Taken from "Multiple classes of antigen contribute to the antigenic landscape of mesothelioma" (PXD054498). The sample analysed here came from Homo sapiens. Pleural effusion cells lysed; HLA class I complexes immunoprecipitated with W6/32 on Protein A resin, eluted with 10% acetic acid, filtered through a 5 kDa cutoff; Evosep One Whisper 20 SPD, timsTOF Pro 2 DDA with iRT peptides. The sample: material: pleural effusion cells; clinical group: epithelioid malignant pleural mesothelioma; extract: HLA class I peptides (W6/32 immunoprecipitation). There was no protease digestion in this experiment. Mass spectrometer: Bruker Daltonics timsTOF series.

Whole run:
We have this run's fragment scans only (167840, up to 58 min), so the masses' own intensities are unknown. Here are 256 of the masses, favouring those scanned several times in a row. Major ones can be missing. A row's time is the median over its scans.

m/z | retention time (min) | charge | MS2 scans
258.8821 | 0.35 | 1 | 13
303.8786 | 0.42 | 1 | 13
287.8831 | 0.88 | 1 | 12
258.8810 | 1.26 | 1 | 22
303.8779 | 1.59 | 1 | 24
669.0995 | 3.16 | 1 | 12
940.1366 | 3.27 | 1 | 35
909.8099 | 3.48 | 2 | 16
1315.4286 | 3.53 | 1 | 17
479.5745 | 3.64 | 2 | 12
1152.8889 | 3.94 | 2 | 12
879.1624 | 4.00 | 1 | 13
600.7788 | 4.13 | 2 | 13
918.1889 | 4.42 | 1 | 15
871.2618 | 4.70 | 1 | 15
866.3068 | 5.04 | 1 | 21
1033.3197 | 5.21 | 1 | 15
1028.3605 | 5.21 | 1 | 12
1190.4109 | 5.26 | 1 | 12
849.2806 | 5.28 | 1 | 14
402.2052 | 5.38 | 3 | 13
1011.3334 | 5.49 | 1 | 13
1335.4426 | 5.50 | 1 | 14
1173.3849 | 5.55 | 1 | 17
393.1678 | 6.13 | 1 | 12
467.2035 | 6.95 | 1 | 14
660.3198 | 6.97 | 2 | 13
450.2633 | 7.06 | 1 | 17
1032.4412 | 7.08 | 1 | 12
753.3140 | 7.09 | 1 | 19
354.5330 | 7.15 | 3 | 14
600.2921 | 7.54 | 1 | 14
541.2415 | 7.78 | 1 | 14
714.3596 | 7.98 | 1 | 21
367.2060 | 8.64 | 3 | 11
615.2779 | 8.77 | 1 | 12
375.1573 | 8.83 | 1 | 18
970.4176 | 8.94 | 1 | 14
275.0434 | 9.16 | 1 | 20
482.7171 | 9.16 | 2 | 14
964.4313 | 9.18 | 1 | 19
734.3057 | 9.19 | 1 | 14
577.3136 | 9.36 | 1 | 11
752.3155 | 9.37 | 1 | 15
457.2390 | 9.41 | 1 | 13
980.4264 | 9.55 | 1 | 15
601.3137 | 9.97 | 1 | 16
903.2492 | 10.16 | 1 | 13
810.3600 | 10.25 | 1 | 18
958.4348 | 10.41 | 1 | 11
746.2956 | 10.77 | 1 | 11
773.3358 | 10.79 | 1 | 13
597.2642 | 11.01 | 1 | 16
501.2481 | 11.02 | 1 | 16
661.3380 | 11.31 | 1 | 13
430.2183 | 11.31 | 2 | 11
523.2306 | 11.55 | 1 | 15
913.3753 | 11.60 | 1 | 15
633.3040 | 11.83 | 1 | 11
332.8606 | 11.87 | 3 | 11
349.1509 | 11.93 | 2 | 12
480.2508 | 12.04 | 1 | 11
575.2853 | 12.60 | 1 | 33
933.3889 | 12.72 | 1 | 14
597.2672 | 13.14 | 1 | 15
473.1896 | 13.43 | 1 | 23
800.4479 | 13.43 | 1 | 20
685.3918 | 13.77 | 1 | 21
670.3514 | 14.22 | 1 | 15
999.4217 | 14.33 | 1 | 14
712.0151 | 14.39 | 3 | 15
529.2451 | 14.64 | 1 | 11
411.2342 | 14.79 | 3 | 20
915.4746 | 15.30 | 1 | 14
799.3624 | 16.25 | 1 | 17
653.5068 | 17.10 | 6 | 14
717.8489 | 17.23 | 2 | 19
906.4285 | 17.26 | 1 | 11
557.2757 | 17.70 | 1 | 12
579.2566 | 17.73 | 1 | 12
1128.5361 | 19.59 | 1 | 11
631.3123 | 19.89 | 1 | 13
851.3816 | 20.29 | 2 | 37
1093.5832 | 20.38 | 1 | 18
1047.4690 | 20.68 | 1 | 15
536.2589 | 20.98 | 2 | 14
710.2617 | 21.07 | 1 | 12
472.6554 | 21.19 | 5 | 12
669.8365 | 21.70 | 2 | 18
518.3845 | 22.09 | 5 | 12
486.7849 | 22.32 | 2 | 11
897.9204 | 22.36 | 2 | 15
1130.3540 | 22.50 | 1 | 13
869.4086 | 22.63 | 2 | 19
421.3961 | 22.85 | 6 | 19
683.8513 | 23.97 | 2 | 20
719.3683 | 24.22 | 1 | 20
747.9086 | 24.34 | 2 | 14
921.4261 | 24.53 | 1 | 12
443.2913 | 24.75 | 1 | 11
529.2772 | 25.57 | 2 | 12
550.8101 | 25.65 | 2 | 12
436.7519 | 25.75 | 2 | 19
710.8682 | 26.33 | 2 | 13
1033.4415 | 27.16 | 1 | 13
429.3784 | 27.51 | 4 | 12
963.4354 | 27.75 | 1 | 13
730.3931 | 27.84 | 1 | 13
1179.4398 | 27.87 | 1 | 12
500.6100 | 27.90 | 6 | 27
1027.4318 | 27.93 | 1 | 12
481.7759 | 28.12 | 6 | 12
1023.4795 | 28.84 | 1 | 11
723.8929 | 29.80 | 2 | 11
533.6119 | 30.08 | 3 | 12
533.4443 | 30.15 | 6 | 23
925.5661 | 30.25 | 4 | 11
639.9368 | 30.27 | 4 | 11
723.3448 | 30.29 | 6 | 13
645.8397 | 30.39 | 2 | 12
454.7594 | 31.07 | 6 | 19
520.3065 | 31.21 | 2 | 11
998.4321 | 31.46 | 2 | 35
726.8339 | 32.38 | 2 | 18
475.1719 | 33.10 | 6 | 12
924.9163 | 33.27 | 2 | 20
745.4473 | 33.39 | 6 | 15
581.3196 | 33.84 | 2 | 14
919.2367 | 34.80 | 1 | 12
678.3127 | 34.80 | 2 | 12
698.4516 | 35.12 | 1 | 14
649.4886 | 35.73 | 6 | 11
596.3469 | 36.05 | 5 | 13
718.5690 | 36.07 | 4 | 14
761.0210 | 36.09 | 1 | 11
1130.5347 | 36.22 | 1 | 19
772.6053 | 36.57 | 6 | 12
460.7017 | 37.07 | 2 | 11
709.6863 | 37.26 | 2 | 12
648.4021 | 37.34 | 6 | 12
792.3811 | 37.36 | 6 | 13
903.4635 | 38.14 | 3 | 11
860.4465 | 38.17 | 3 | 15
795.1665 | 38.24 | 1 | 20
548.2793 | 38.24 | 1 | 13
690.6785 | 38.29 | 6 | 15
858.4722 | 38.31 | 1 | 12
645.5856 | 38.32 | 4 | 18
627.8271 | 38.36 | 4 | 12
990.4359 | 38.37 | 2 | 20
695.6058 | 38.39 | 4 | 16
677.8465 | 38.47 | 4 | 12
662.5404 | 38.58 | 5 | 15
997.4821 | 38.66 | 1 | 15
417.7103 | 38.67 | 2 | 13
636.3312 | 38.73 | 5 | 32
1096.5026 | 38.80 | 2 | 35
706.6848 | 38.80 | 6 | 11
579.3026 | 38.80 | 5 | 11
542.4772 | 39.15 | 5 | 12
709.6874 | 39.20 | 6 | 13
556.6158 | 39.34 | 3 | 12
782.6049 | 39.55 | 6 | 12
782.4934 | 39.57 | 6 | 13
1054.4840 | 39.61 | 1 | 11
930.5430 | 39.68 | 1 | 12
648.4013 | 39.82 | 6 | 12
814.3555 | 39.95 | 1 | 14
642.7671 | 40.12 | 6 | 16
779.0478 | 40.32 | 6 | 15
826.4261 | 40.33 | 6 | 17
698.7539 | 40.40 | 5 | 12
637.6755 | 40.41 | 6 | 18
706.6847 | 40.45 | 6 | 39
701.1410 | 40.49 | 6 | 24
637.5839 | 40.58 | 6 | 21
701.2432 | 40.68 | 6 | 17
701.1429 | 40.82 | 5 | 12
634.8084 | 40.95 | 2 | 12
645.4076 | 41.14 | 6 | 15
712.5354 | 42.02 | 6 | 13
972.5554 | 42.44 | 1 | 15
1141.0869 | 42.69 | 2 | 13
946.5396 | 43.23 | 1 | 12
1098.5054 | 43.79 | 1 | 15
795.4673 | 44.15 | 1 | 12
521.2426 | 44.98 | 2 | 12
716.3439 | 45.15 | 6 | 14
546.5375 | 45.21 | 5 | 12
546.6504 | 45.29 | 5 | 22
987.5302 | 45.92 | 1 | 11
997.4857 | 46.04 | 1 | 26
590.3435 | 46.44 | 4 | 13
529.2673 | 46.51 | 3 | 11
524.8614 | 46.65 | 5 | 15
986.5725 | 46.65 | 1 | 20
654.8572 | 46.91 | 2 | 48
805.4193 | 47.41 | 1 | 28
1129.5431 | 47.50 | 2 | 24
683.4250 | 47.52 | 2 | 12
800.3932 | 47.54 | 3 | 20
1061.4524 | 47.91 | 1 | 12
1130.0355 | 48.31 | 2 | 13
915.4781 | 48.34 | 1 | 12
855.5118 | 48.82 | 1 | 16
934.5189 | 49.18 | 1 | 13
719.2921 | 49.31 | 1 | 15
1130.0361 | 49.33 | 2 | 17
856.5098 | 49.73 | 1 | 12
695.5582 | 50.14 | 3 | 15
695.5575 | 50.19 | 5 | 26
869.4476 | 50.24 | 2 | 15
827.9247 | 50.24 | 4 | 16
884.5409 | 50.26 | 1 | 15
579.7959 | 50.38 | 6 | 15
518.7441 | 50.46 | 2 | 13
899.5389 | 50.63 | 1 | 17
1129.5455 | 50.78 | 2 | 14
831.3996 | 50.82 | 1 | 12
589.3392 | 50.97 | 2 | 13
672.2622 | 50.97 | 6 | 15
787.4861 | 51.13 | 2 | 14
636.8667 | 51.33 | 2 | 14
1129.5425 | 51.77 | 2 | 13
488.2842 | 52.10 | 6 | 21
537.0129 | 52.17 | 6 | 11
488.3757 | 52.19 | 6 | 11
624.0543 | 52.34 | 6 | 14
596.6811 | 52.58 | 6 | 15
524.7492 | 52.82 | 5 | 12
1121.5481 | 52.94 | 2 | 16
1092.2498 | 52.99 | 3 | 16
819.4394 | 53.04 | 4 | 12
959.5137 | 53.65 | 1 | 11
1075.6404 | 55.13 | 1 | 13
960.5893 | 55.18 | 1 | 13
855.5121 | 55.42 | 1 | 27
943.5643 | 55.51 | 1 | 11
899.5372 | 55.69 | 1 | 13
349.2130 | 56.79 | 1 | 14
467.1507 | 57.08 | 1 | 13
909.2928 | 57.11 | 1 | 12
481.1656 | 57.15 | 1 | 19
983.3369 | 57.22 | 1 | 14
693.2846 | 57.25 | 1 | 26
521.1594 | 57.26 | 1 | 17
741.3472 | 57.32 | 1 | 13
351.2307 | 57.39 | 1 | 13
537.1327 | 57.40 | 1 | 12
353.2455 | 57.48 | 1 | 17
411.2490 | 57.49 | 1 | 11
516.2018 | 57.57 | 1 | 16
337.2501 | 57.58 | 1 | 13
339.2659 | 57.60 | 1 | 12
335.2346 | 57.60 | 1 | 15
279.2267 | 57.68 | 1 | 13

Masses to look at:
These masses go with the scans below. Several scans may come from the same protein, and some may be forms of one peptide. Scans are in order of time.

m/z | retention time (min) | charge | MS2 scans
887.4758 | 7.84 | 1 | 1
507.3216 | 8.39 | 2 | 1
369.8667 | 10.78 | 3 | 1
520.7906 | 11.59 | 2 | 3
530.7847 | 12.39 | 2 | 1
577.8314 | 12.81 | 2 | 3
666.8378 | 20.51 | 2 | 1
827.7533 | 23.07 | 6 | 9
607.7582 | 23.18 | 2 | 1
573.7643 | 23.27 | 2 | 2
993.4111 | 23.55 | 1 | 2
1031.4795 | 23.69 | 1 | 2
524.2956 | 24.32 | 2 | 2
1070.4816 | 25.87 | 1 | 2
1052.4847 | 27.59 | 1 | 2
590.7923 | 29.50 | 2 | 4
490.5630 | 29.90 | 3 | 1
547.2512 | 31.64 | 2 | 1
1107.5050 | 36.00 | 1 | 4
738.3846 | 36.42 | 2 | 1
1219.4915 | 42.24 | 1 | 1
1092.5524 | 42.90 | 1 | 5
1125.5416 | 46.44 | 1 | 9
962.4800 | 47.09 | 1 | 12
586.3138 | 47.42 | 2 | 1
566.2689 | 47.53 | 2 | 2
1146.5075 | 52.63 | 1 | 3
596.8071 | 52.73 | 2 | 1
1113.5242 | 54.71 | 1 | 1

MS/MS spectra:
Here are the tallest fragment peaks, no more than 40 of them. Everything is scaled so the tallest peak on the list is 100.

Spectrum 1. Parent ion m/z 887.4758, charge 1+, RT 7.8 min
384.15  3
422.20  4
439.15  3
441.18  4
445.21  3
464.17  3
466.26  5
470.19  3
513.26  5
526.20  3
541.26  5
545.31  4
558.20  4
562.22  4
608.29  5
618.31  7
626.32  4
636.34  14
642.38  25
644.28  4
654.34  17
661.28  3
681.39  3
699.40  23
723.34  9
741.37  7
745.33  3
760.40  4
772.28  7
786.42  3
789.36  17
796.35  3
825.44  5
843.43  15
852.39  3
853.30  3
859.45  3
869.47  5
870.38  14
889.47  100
Assignments: y5+ at 545.31, y6+ at 642.38, y7+ at 699.40, y8+ at 786.42, b6+ at 541.26, b7+ at 654.34, b8+ at 741.37, y7-H2O+ at 681.39, b5-H2O+ at 422.20, b7-H2O+ at 636.34, a6+ at 513.26, prec-H2O+ at 869.47
Assignment: TSGPPTISK
Reliability: 99%
Could also be: none

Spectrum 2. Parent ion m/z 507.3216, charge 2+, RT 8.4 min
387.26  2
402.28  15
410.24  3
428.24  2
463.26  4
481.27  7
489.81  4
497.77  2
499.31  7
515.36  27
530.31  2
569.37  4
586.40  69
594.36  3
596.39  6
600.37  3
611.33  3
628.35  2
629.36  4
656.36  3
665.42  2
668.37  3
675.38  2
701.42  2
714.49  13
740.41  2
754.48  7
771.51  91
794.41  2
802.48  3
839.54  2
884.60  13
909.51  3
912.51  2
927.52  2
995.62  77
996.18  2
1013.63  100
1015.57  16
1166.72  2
Assignments: y3+ at 402.28, y4+ at 515.36, y5+ at 586.40, y6+ at 714.49, y7+ at 771.51, y8+ at 884.60, b4+ at 428.24, b8+ at 839.54, y5-NH3+ at 569.37, y7-NH3+ at 754.48, b4-H2O+ at 410.24, b5-H2O+ at 481.27, b6-H2O+ at 594.36, prec+ at 1013.63
Assignment: ELGKAIVKR
Reliability: 99%
Could also be: none

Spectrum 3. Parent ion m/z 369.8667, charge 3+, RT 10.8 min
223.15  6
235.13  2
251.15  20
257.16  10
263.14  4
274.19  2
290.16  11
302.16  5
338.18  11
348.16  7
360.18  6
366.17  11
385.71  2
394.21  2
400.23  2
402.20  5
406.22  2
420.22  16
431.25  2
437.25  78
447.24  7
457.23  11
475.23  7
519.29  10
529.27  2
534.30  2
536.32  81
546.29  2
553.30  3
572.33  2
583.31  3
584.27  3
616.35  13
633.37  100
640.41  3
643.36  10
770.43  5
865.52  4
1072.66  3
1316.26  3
Assignments: y2+ at 274.19, y3+ at 437.25, y4+ at 536.32, y5+ at 633.37, y6+ at 770.43, y6++ at 385.71, b2+ at 251.15, b3+ at 338.18, b4+ at 475.23, y2-NH3+ at 257.16, y3-NH3+ at 420.22, y4-NH3+ at 519.29, y5-NH3+ at 616.35, b4-H2O+ at 457.23, a2+ at 223.15, a4+ at 447.24, internal VY at 263.14, internal PVY at 360.18
Assignment: HLSHPVYVR
Reliability: 90%
Could also be: none

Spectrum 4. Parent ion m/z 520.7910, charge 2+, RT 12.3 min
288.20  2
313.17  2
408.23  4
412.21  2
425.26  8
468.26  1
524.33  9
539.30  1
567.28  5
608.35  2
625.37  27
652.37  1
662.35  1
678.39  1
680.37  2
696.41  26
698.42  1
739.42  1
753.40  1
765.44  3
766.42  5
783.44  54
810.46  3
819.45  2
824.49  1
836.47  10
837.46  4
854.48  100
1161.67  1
Assignments: y2+ at 288.20, y3+ at 425.26, y4+ at 524.33, y5+ at 625.37, y6+ at 696.41, y7+ at 783.44, y8+ at 854.48, y3-NH3+ at 408.23, y5-NH3+ at 608.35, y6-H2O+ at 678.39, y7-H2O+ at 765.44, y7-NH3+ at 766.42, y8-H2O+ at 836.47, y8-NH3+ at 837.46, y9-H2O++ at 468.26
Assignment: SVASATVHIR
Reliability: 99%
Could also be: none

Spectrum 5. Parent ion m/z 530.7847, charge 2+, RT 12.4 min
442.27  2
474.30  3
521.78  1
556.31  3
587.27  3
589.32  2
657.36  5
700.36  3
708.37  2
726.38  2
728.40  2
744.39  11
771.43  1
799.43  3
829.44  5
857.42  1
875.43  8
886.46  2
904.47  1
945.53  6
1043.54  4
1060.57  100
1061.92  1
Assignments: y4+ at 474.30, y5+ at 589.32, y8+ at 945.53, b5+ at 587.27, b6+ at 700.36, b7+ at 799.43, b8+ at 886.46, y6-NH3+ at 728.40, y7-NH3+ at 829.44, a7+ at 771.43, prec-H2O++ at 521.78, prec+ at 1060.57
Assignment: DVTRDIVSR
Reliability: 99%
Could also be: none

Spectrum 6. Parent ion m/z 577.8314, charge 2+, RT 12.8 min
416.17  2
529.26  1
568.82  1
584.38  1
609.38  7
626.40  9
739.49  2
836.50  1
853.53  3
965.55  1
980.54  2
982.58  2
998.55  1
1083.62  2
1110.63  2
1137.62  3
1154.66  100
Assignments: y5+ at 626.40, y6+ at 739.49, y7+ at 853.53, y8+ at 982.58, y9+ at 1083.62, b4+ at 416.17, b5+ at 529.26, b9+ at 980.54, y5-NH3+ at 609.38, y7-NH3+ at 836.50, y8-NH3+ at 965.55, prec-H2O++ at 568.82, prec+ at 1154.66
Assignment: ATENIPVVRR
Reliability: 99%
Could also be: none

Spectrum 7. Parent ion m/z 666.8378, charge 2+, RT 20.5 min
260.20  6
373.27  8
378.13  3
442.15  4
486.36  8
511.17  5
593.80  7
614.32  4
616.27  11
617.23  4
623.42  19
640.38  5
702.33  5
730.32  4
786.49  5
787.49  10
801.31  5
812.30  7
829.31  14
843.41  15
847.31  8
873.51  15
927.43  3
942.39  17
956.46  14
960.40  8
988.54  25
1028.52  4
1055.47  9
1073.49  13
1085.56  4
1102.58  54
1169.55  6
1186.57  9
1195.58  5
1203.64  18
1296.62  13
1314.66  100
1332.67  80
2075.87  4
Assignments: y2+ at 260.20, y3+ at 373.27, y4+ at 486.36, y5+ at 623.42, y6+ at 786.49, y7+ at 873.51, y8+ at 988.54, y9+ at 1102.58, y10+ at 1203.64, b7+ at 847.31, b8+ at 960.40, b9+ at 1073.49, b10+ at 1186.57, y9-NH3+ at 1085.56, b4-H2O+ at 442.15, b7-H2O+ at 829.31, b8-H2O+ at 942.39, b9-H2O+ at 1055.47, b10-NH3+ at 1169.55, prec+ at 1332.67
Assignment: ETNDSYHIILK
Reliability: 99%
Could also be: none

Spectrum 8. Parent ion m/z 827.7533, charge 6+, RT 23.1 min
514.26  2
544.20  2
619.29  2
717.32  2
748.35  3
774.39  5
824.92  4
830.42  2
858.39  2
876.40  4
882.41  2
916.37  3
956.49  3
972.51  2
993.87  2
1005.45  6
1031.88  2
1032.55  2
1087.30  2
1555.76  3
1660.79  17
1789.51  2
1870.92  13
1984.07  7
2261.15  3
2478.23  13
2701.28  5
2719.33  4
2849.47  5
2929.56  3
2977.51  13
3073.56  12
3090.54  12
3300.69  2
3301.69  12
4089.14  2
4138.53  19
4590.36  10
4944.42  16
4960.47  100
Assignments: -
Assignment: no peptide assigned

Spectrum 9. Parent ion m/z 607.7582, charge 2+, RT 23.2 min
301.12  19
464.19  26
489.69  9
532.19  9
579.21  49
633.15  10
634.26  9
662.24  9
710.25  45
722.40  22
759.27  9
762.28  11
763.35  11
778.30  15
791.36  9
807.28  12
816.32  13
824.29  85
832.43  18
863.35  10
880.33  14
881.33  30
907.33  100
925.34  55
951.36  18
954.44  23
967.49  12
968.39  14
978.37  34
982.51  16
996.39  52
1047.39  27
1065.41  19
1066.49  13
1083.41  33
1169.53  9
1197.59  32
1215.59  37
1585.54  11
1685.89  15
Assignments: b2+ at 301.12, b3+ at 464.19, b4+ at 579.21, b5+ at 710.25, b6+ at 824.29, b7+ at 925.34, b8+ at 996.39, b9+ at 1083.41, b6-NH3+ at 807.28, b7-H2O+ at 907.33, b8-H2O+ at 978.37, b8-H2O++ at 489.69, b9-H2O+ at 1065.41, a8+ at 968.39
Assignment: YHYDMNTASL
Reliability: 99%
Could also be: none

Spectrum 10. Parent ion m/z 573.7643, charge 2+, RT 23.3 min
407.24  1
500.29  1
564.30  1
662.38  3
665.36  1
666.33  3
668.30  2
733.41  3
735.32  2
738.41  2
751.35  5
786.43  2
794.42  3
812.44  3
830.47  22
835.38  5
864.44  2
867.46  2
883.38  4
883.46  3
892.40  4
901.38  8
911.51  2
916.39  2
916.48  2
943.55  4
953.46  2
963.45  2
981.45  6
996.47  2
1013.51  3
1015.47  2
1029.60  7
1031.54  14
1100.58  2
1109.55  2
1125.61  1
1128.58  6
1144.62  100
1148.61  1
Assignments: -
Assignment: not identified

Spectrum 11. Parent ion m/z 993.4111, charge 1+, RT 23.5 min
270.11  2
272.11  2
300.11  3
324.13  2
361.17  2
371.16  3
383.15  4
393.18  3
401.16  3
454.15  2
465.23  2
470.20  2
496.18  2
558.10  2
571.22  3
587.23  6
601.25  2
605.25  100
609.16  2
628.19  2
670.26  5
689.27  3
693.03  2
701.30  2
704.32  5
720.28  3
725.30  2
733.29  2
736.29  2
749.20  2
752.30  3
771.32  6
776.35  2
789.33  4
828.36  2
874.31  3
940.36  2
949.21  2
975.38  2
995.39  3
Assignments: y3+ at 393.18, y5+ at 605.25, y6+ at 704.32, b6+ at 601.25, b8+ at 789.33, y5-H2O+ at 587.23, b4-H2O+ at 371.16, b7-H2O+ at 670.26, b8-H2O+ at 771.32, prec-H2O+ at 975.38
Assignment: DSSVPDSTW
Reliability: 99%
Could also be: none

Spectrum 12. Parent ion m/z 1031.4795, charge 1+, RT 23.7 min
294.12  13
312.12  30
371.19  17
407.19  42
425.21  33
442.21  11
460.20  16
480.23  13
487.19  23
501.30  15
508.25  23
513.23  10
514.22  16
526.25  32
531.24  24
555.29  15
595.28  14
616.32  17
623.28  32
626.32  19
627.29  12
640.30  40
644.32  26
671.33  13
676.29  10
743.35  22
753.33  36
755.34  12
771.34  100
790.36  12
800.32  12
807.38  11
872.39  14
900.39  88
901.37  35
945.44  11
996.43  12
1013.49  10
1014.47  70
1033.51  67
Assignments: y7+ at 807.38, b3+ at 312.12, b4+ at 425.21, b5+ at 526.25, b6+ at 640.30, b7+ at 771.34, b8+ at 900.39, y7-NH3+ at 790.36, b4-H2O+ at 407.19, b5-H2O+ at 508.25, b6-NH3+ at 623.28, b7-H2O+ at 753.33, a7+ at 743.35, a8+ at 872.39
Assignment: SHSITNMEI
Reliability: 99%
Could also be: none

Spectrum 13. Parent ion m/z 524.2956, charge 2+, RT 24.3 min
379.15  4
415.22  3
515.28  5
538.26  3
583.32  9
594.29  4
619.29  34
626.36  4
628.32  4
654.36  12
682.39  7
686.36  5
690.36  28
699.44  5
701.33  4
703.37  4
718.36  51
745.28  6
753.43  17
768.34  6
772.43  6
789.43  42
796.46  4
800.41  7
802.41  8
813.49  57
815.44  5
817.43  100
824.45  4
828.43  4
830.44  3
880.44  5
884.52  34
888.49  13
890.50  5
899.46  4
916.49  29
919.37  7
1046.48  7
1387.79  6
Assignments: y7+ at 813.49, y8+ at 884.52, b5+ at 619.29, b6+ at 718.36, b7+ at 817.43, b8+ at 916.49, y7-NH3+ at 796.46, b6-NH3+ at 701.33, a6+ at 690.36, a7+ at 789.43, a8+ at 888.49
Assignment: YANNRVVVL
Reliability: 99%
Could also be: none

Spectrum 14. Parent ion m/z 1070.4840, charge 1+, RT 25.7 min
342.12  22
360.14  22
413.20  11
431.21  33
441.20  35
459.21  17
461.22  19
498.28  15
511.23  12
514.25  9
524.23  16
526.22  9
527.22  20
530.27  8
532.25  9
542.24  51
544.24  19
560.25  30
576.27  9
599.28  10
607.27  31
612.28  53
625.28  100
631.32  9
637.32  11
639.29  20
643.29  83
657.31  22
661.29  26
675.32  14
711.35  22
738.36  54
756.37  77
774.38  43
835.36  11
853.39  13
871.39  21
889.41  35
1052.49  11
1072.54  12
Assignments: y4+ at 511.23, y5+ at 612.28, y6+ at 711.35, b3+ at 360.14, b4+ at 459.21, b5+ at 560.25, b6+ at 661.29, b7+ at 774.38, b8+ at 889.41, b4-H2O+ at 441.20, b5-H2O+ at 542.24, b6-H2O+ at 643.29, b7-H2O+ at 756.37, b8-H2O+ at 871.39, a4+ at 431.21, a5+ at 532.25, prec-H2O+ at 1052.49
Assignment: EETVTTLDY
Reliability: 99%
Could also be: none

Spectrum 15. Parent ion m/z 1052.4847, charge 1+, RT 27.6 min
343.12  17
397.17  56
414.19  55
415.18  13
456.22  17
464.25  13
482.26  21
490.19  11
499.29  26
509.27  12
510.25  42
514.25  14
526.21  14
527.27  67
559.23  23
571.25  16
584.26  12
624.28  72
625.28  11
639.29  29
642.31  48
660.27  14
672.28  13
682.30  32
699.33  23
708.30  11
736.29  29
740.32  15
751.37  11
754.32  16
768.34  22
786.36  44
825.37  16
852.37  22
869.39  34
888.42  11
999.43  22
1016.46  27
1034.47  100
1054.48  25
Assignments: y5+ at 526.21, y6+ at 639.29, y7+ at 754.32, y8+ at 825.37, b4+ at 414.19, b5+ at 527.27, b6+ at 642.31, b7+ at 699.33, b8+ at 786.36, y7-H2O+ at 736.29, b5-H2O+ at 509.27, b5-NH3+ at 510.25, b6-H2O+ at 624.28, b6-NH3+ at 625.28, b7-NH3+ at 682.30, b8-H2O+ at 768.34, b9-H2O+ at 869.39, a5+ at 499.29, prec-H2O+ at 1034.47, internal ADID at 415.18
Assignment: QVADIDGSTF
Reliability: 99%
Could also be: none

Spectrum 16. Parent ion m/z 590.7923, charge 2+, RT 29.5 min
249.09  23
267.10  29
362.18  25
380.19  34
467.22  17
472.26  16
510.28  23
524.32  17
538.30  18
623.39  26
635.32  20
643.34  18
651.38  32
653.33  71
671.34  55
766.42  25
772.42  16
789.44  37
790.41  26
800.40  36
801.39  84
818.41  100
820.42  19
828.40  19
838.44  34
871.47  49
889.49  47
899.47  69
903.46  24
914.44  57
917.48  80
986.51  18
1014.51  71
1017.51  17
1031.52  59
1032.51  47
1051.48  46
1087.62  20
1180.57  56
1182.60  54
Assignments: y6+ at 801.39, b2+ at 267.10, b3+ at 380.19, b5+ at 671.34, b6+ at 818.41, b7+ at 917.48, b8+ at 1031.52, b3-H2O+ at 362.18, b5-H2O+ at 653.33, b6-H2O+ at 800.40, b7-H2O+ at 899.47, b8-NH3+ at 1014.51, a6+ at 790.41, a7+ at 889.49, prec+ at 1180.57, internal KYFV at 538.30, b8+ isotope at 1032.51
Assignment: EHLKYFVNM
Reliability: 99%
Could also be: none

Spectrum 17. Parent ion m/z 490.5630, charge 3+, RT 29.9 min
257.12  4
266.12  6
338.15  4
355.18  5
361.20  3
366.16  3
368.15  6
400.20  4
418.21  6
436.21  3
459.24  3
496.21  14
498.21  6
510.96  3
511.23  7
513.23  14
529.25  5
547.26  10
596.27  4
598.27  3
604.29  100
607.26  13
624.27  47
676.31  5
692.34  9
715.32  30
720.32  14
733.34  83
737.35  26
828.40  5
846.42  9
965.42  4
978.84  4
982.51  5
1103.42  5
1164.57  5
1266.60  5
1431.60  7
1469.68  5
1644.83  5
Assignments: y2+ at 361.20, y3+ at 547.26, y4+ at 604.29, y5+ at 733.34, y6+ at 846.42, b3+ at 368.15, b4+ at 496.21, b5+ at 624.27, b6+ at 737.35, y5-H2O+ at 715.32, y6-H2O+ at 828.40, y10-NH3++ at 676.31, b6-NH3+ at 720.32, a5+ at 596.27, prec+ at 1469.68, internal QQ at 257.12, internal HQ at 266.12, internal GWR at 400.20, internal EGWR at 529.25
Assignment: TEHQQLEGWRW
Reliability: 99%
Could also be: none

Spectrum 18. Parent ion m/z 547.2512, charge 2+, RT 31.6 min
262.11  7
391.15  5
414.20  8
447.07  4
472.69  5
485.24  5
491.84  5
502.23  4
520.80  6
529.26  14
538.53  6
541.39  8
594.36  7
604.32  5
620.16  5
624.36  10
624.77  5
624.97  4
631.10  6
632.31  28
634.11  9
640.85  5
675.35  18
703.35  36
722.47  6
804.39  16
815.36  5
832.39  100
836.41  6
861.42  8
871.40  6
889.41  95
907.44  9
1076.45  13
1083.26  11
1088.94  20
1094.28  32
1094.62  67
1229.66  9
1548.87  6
Assignments: y2+ at 262.11, y3+ at 391.15, y7+ at 836.41, y8+ at 907.44, b4+ at 414.20, b5+ at 485.24, b6+ at 632.31, b7+ at 703.35, b8+ at 832.39, b9+ at 889.41, b8-NH3+ at 815.36, b9-H2O+ at 871.40, a6+ at 604.32, a7+ at 675.35, a8+ at 804.39, a9+ at 861.42
Assignment: DAARAFAEGW
Reliability: 99%
Could also be: none

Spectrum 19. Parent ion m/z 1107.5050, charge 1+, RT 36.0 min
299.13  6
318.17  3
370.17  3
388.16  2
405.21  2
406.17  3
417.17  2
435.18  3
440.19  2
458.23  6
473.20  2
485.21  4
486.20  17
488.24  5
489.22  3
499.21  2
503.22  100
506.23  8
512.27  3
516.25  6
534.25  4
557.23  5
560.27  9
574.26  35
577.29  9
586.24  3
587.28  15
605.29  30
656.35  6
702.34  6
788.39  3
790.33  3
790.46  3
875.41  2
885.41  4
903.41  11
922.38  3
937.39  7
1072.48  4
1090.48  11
Assignments: y3+ at 406.17, y4+ at 503.22, y5+ at 574.26, y7+ at 790.33, y8+ at 937.39, b3+ at 318.17, b4+ at 405.21, b5+ at 534.25, b6+ at 605.29, b7+ at 702.34, b9+ at 903.41, y3-H2O+ at 388.16, y4-H2O+ at 485.21, y5-NH3+ at 557.23, b5-H2O+ at 516.25, b6-H2O+ at 587.28, b9-H2O+ at 885.41, a6+ at 577.29, a9+ at 875.41, prec-NH3+ at 1090.48, internal PNS at 299.13, internal APNS at 370.17, internal FSEA at 435.18
Assignment: AVFSEAPNSW
Reliability: 99%
Could also be: none

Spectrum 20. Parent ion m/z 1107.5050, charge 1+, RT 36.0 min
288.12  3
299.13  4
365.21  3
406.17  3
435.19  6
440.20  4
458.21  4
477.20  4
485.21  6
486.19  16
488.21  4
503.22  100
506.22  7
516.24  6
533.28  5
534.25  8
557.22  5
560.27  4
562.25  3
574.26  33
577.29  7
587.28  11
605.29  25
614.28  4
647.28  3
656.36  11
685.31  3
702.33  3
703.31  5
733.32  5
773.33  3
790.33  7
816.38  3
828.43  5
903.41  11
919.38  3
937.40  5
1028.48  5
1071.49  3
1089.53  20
Same precursor as scan 19 and at about the same time. Shared peaks include that scan's b6+, b7+, b9+, y3+, y4+, y5+, y7+ and y8+.
Assignments: y3+ at 406.17, y4+ at 503.22, y5+ at 574.26, y6+ at 703.31, y7+ at 790.33, y8+ at 937.40, b5+ at 534.25, b6+ at 605.29, b7+ at 702.33, b8+ at 816.38, b9+ at 903.41, y4-H2O+ at 485.21, y5-NH3+ at 557.22, y8-H2O+ at 919.38, b5-H2O+ at 516.24, b6-H2O+ at 587.28, a6+ at 577.29, internal SEA at 288.12, internal PNS at 299.13, internal FSEA at 435.19
Assignment: AVFSEAPNSW
Reliability: 99%
Could also be: none

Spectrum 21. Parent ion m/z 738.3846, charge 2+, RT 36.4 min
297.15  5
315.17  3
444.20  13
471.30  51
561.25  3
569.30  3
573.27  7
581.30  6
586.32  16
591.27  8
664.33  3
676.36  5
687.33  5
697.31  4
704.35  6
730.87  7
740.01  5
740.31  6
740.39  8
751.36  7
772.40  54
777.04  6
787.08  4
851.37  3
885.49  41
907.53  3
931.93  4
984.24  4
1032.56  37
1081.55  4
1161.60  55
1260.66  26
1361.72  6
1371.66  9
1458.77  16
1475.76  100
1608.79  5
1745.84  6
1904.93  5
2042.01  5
Assignments: y4+ at 471.30, y5+ at 586.32, y6+ at 772.40, y7+ at 885.49, y8+ at 1032.56, y9+ at 1161.60, y9++ at 581.30, y10+ at 1260.66, y11+ at 1361.72, b3+ at 315.17, b4+ at 444.20, b5+ at 591.27, b6+ at 704.35, y5-NH3+ at 569.30, b3-H2O+ at 297.15, b5-H2O+ at 573.27, b6-NH3+ at 687.33, a6+ at 676.36, prec+ at 1475.76
Assignment: NTVEFLWDPAKR
Reliability: 99%
Could also be: none

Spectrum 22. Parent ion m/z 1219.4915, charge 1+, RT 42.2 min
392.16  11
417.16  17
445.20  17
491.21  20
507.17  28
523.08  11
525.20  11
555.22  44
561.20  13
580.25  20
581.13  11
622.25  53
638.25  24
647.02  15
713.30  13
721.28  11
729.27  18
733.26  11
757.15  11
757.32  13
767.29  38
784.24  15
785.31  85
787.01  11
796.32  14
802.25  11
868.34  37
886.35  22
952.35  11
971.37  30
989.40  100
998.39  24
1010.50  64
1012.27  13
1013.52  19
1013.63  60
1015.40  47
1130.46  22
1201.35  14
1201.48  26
Assignments: y5+ at 729.27, y7+ at 989.40, b4+ at 491.21, b5+ at 622.25, b6+ at 785.31, b7+ at 886.35, b8+ at 1015.40, y4-H2O+ at 580.25, y7-H2O+ at 971.37, b6-H2O+ at 767.29, b7-H2O+ at 868.34, a6+ at 757.32, prec-H2O+ at 1201.48, internal PYM at 392.16, internal MYTE at 525.20, internal PYMY at 555.22
Assignment: ETPYMYTEW
Reliability: 99%
Could also be: none

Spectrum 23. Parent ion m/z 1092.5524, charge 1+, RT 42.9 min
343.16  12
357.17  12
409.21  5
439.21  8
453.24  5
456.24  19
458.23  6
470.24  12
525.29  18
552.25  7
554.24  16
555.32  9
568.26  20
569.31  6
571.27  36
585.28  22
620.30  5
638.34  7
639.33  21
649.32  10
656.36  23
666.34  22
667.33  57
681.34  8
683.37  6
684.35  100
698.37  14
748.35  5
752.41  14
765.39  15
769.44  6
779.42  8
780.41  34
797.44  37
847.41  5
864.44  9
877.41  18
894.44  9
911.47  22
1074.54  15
Assignments: y3+ at 409.21, y7+ at 864.44, b5+ at 571.27, b6+ at 684.35, b7+ at 797.44, b8+ at 911.47, y6-NH3+ at 748.35, y7-NH3+ at 847.41, b4-H2O+ at 439.21, b5-NH3+ at 554.24, b6-H2O+ at 666.34, b6-NH3+ at 667.33, b7-H2O+ at 779.42, b7-NH3+ at 780.41, b8-NH3+ at 894.44, a6+ at 656.36, a7+ at 769.44, prec-H2O+ at 1074.54, internal VEN at 343.16, internal ENL at 357.17, internal VENL at 456.24
Assignment: EVVENLLNY
Reliability: 99%
Could also be: none

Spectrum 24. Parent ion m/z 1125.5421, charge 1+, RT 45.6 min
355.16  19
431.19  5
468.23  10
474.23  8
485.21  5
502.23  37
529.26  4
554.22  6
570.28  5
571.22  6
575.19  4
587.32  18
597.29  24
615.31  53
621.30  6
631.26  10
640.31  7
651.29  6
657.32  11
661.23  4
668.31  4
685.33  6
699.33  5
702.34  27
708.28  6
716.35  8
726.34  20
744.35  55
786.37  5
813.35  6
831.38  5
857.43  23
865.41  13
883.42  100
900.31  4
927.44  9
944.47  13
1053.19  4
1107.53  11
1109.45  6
Assignments: y4+ at 529.26, y5+ at 657.32, y6+ at 786.37, y7+ at 883.42, b5+ at 597.29, b6+ at 744.35, b7+ at 857.43, b8+ at 944.47, y7-H2O+ at 865.41, b6-H2O+ at 726.34, b8-NH3+ at 927.44, prec-H2O+ at 1107.53, internal PEQ at 355.16, internal PEQF at 502.23, internal PEQFL at 615.31, internal PEQFLS at 702.34
Assignment: EIPEQFLSY
Reliability: 99%
Could also be: none

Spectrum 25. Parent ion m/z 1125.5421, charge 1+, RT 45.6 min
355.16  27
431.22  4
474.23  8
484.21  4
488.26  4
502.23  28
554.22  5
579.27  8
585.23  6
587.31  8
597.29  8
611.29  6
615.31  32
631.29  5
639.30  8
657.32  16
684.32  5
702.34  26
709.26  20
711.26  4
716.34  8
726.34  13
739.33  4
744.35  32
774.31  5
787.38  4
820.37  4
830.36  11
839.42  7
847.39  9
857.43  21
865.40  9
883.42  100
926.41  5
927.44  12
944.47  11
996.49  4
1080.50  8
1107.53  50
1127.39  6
The same precursor as scan 24 and at about the same time. The peaks in common include that scan's b6+, b7+, b8+, y5+ and y7+.
Assignments: y5+ at 657.32, y7+ at 883.42, y8+ at 996.49, b6+ at 744.35, b7+ at 857.43, b8+ at 944.47, y5-H2O+ at 639.30, y7-H2O+ at 865.40, b6-H2O+ at 726.34, b7-H2O+ at 839.42, b8-NH3+ at 927.44, prec-H2O+ at 1107.53, internal PEQ at 355.16, internal PEQF at 502.23, internal PEQFL at 615.31, internal PEQFLS at 702.34
Assignment: EIPEQFLSY
Reliability: 99%
Could also be: none

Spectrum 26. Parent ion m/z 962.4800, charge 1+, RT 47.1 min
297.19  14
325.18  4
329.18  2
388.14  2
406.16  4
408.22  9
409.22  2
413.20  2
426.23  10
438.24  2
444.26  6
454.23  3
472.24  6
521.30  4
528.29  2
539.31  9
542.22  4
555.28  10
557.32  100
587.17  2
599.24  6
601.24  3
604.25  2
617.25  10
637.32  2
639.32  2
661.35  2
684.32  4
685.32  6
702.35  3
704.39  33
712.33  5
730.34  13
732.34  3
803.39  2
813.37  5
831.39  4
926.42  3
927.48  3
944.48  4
Assignments: y6+ at 557.32, y7+ at 704.39, b3+ at 406.16, b6+ at 617.25, b7+ at 730.34, b8+ at 831.39, y6-H2O+ at 539.31, b5-H2O+ at 542.22, b6-H2O+ at 599.24, b7-H2O+ at 712.33, b8-H2O+ at 813.37, a8+ at 803.39, internal PGGL at 325.18, internal GGLT at 329.18, internal PGGLT at 426.23
Assignment: EEFPGGLTI
Reliability: 99%
Could also be: none

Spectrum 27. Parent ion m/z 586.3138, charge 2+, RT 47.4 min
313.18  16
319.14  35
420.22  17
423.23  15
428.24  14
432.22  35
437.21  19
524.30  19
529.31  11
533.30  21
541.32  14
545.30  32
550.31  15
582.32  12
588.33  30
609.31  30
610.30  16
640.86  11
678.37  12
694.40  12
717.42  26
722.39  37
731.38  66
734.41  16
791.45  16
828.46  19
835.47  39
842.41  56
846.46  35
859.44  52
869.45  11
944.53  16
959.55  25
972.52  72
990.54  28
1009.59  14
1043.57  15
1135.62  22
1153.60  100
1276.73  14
Assignments: y2+ at 319.14, y3+ at 432.22, y4+ at 545.30, y5+ at 731.38, y6+ at 859.44, y7+ at 972.52, y8+ at 1043.57, b3+ at 313.18, b8+ at 990.54, y6-NH3+ at 842.41, b4-H2O+ at 423.23, b5-H2O+ at 609.31, b5-NH3+ at 610.30, b6-H2O+ at 722.39, b7-H2O+ at 835.47, internal WILH at 550.31
Assignment: QAIQWILHY
Reliability: 99%
Could also be: none
Likely co-fragmented peptide: NPIELAIKSW, 2+, precursor 585.82. Ions: y3+ at 420.22, y4+ at 533.30, y6+ at 717.42, y7+ at 846.46, y8+ at 959.55

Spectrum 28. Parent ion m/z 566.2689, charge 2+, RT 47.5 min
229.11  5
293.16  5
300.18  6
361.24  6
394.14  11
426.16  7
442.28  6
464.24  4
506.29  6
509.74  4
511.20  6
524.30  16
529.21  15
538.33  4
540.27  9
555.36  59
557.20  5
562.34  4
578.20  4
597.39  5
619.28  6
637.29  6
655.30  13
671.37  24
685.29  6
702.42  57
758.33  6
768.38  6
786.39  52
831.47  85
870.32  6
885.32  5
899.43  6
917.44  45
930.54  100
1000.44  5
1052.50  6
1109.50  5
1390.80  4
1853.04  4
Assignments: y3+ at 361.24, y4+ at 524.30, y5+ at 671.37, y6+ at 786.39, y7+ at 917.44, b8+ at 1000.44, y4-H2O+ at 506.29, y6-H2O+ at 768.38, internal MDF at 394.14, internal DFY at 426.16, internal FYKT at 540.27, internal MDFY at 557.20
Assignment: DVMDFYKTL
Reliability: 99%
Could also be: none

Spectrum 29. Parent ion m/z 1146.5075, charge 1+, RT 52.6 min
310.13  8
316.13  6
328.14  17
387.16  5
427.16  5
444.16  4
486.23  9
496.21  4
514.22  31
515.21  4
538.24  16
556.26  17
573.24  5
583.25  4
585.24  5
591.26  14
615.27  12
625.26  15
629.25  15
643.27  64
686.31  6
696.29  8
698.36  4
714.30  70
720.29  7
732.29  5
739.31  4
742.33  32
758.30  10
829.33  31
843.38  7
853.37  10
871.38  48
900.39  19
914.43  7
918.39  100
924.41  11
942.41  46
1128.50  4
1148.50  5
Assignments: y4+ at 591.26, y5+ at 720.29, y7+ at 918.39, b5+ at 556.26, b6+ at 742.33, b7+ at 871.38, b8+ at 942.41, y3-H2O+ at 387.16, y4-H2O+ at 573.24, y7-H2O+ at 900.39, b5-H2O+ at 538.24, b7-H2O+ at 853.37, b8-H2O+ at 924.41, a7+ at 843.38, a8+ at 914.43, prec-H2O+ at 1128.50, internal PTE-H2O at 310.13, internal EW at 316.13, internal PTE at 328.14, internal PTEW at 514.22, internal PTEWE at 643.27, internal PTEWEA at 714.30
Assignment: DIPTEWEAW
Reliability: 99%
Could also be: none

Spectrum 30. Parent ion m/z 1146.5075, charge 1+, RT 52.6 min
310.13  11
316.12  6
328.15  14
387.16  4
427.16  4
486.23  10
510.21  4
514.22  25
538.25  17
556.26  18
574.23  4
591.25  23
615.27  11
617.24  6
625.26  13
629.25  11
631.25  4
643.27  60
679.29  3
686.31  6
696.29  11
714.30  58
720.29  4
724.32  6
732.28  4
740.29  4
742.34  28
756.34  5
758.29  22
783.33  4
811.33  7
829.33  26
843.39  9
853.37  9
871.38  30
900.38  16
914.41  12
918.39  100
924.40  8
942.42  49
Same precursor as scan 29 and at about the same time. The peaks in common include that scan's b5+, b6+, b7+, b8+, y4+, y5+ and y7+.
Assignments: y4+ at 591.25, y5+ at 720.29, y7+ at 918.39, b5+ at 556.26, b6+ at 742.34, b7+ at 871.38, b8+ at 942.42, y3-H2O+ at 387.16, y7-H2O+ at 900.38, b5-H2O+ at 538.25, b6-H2O+ at 724.32, b7-H2O+ at 853.37, b8-H2O+ at 924.40, a7+ at 843.39, a8+ at 914.41, internal PTE-H2O at 310.13, internal EW at 316.12, internal PTE at 328.15, internal PTEW at 514.22, internal PTEWE at 643.27, internal PTEWEA at 714.30
Assignment: DIPTEWEAW
Reliability: 99%
Could also be: none

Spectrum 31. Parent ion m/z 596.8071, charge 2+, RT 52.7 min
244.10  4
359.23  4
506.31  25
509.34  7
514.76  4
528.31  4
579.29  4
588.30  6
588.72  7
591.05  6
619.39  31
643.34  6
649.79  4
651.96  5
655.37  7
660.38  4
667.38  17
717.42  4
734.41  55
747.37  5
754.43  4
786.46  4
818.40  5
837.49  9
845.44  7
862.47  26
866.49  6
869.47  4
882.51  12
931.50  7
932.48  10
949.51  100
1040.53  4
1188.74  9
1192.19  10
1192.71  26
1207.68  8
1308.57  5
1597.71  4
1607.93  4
Assignments: y3+ at 359.23, y4+ at 506.31, y5+ at 619.39, y6+ at 734.41, y7+ at 862.47, y8+ at 949.51, b2+ at 244.10, y7-NH3+ at 845.44, y8-H2O+ at 931.50, y8-NH3+ at 932.48, prec-NH3++ at 588.30
Assignment: GWSQDLFRAL
Reliability: 99%
Could also be: none

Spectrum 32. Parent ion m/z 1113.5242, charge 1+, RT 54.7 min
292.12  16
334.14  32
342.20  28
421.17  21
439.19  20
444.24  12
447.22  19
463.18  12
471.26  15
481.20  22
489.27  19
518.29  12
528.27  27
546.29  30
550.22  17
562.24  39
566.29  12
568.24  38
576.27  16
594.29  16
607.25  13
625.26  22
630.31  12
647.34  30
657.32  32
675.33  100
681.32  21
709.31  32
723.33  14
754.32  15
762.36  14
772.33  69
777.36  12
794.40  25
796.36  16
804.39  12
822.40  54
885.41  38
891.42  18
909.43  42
Assignments: y2+ at 292.12, y3+ at 439.19, y4+ at 568.24, y5+ at 625.26, y6+ at 772.33, y7+ at 885.41, b3+ at 342.20, b4+ at 489.27, b5+ at 546.29, b6+ at 675.33, b7+ at 822.40, b8+ at 909.43, y4-H2O+ at 550.22, y5-H2O+ at 607.25, y6-H2O+ at 754.32, b4-H2O+ at 471.26, b5-H2O+ at 528.27, b6-H2O+ at 657.32, b7-H2O+ at 804.39, b8-H2O+ at 891.42, a5+ at 518.29, a6+ at 647.34, a7+ at 794.40, internal FGE at 334.14, internal GEFS at 421.17, internal IFGE at 447.22, internal FGEF at 481.20
Assignment: EVIFGEFSW
Reliability: 99%
Could also be: none

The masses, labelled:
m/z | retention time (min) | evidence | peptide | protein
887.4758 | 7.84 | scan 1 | TSGPPTISK | MAGEE1
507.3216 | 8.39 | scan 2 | ELGKAIVKR | NR3C1
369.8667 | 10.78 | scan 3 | HLSHPVYVR | CDC73
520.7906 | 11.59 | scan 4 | SVASATVHIR | TMBIM4
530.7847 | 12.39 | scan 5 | DVTRDIVSR | CDC73
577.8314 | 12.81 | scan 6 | ATENIPVVRR | CDC73
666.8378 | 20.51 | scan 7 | ETNDSYHIILK | TFCP2
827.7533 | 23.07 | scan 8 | not assigned | -
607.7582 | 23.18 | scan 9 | YHYDMNTASL | NR3C1
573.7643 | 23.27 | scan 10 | not assigned | -
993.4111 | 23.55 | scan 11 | DSSVPDSTW | NR3C1
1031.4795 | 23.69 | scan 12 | SHSITNMEI | ERBIN
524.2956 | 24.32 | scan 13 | YANNRVVVL | TKTL1
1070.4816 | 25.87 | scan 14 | EETVTTLDY | ERBIN
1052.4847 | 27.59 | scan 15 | QVADIDGSTF | NMD3
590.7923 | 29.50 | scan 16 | EHLKYFVNM | XRN1
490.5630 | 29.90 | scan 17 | TEHQQLEGWRW | TFCP2 (or a close relative)
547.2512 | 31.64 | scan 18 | DAARAFAEGW | MAGEE1
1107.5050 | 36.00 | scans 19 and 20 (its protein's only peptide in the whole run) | AVFSEAPNSW | SLFN11 (rests on one peptide)
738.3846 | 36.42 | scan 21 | NTVEFLWDPAKR | TFCP2
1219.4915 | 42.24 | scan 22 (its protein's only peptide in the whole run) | ETPYMYTEW | ZNF875 (rests on one peptide)
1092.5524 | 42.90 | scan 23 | EVVENLLNY | NR3C1
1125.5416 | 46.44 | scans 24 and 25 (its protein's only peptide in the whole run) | EIPEQFLSY | CPNE8 (rests on one peptide)
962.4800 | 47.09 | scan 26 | EEFPGGLTI | XRN1
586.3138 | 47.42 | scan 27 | QAIQWILHY | XRN1
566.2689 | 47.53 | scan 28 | DVMDFYKTL | NR3C1
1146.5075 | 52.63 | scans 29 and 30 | DIPTEWEAW | NDUFAF2
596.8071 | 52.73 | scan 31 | GWSQDLFRAL | NDUFAF2
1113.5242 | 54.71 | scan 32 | EVIFGEFSW | CDC73

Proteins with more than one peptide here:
- Scans 1 and 18: 2 peptides of Melanoma-associated antigen E1 (MAGEE1, Q9HCI5). These scans cover residues 114-122 and 694-703 of its 957 residues.
- Scans 2, 9, 11, 23 and 28: 5 peptides of Glucocorticoid receptor (NR3C1, P04150). These scans cover residues 25-33, 332-341, 549-557, 696-704 and 727-735 of its 777 residues.
- Scans 3, 5, 6 and 32: 4 peptides of Parafibromin (CDC73, Q6P1J9). These scans cover residues 24-32, 68-76, 79-88 and 219-227 of its 531 residues.
- Scans 7, 17 and 21: 3 peptides of Alpha-globin transcription factor CP2 (TFCP2, Q12800). These scans cover residues 132-142, 171-182 and 492-502 of its 502 residues. 1 of the peptides could also come from a close relative.
- Scans 12 and 14: 2 peptides of Erbin (ERBIN, Q96RT1). These scans cover residues 21-29 and 870-878 of its 1412 residues.
- Scans 16, 26 and 27: 3 peptides of 5'-3' exoribonuclease 1 (XRN1, Q8IZH2). These scans cover residues 145-153, 461-469 and 1146-1154 of its 1706 residues.
- Scans 29, 30 and 31: 2 peptides of NADH dehydrogenase [ubiquinone] 1 alpha subcomplex assembly factor 2 (NDUFAF2, Q8N183). These scans cover residues 2-11 and 66-74 of its 169 residues.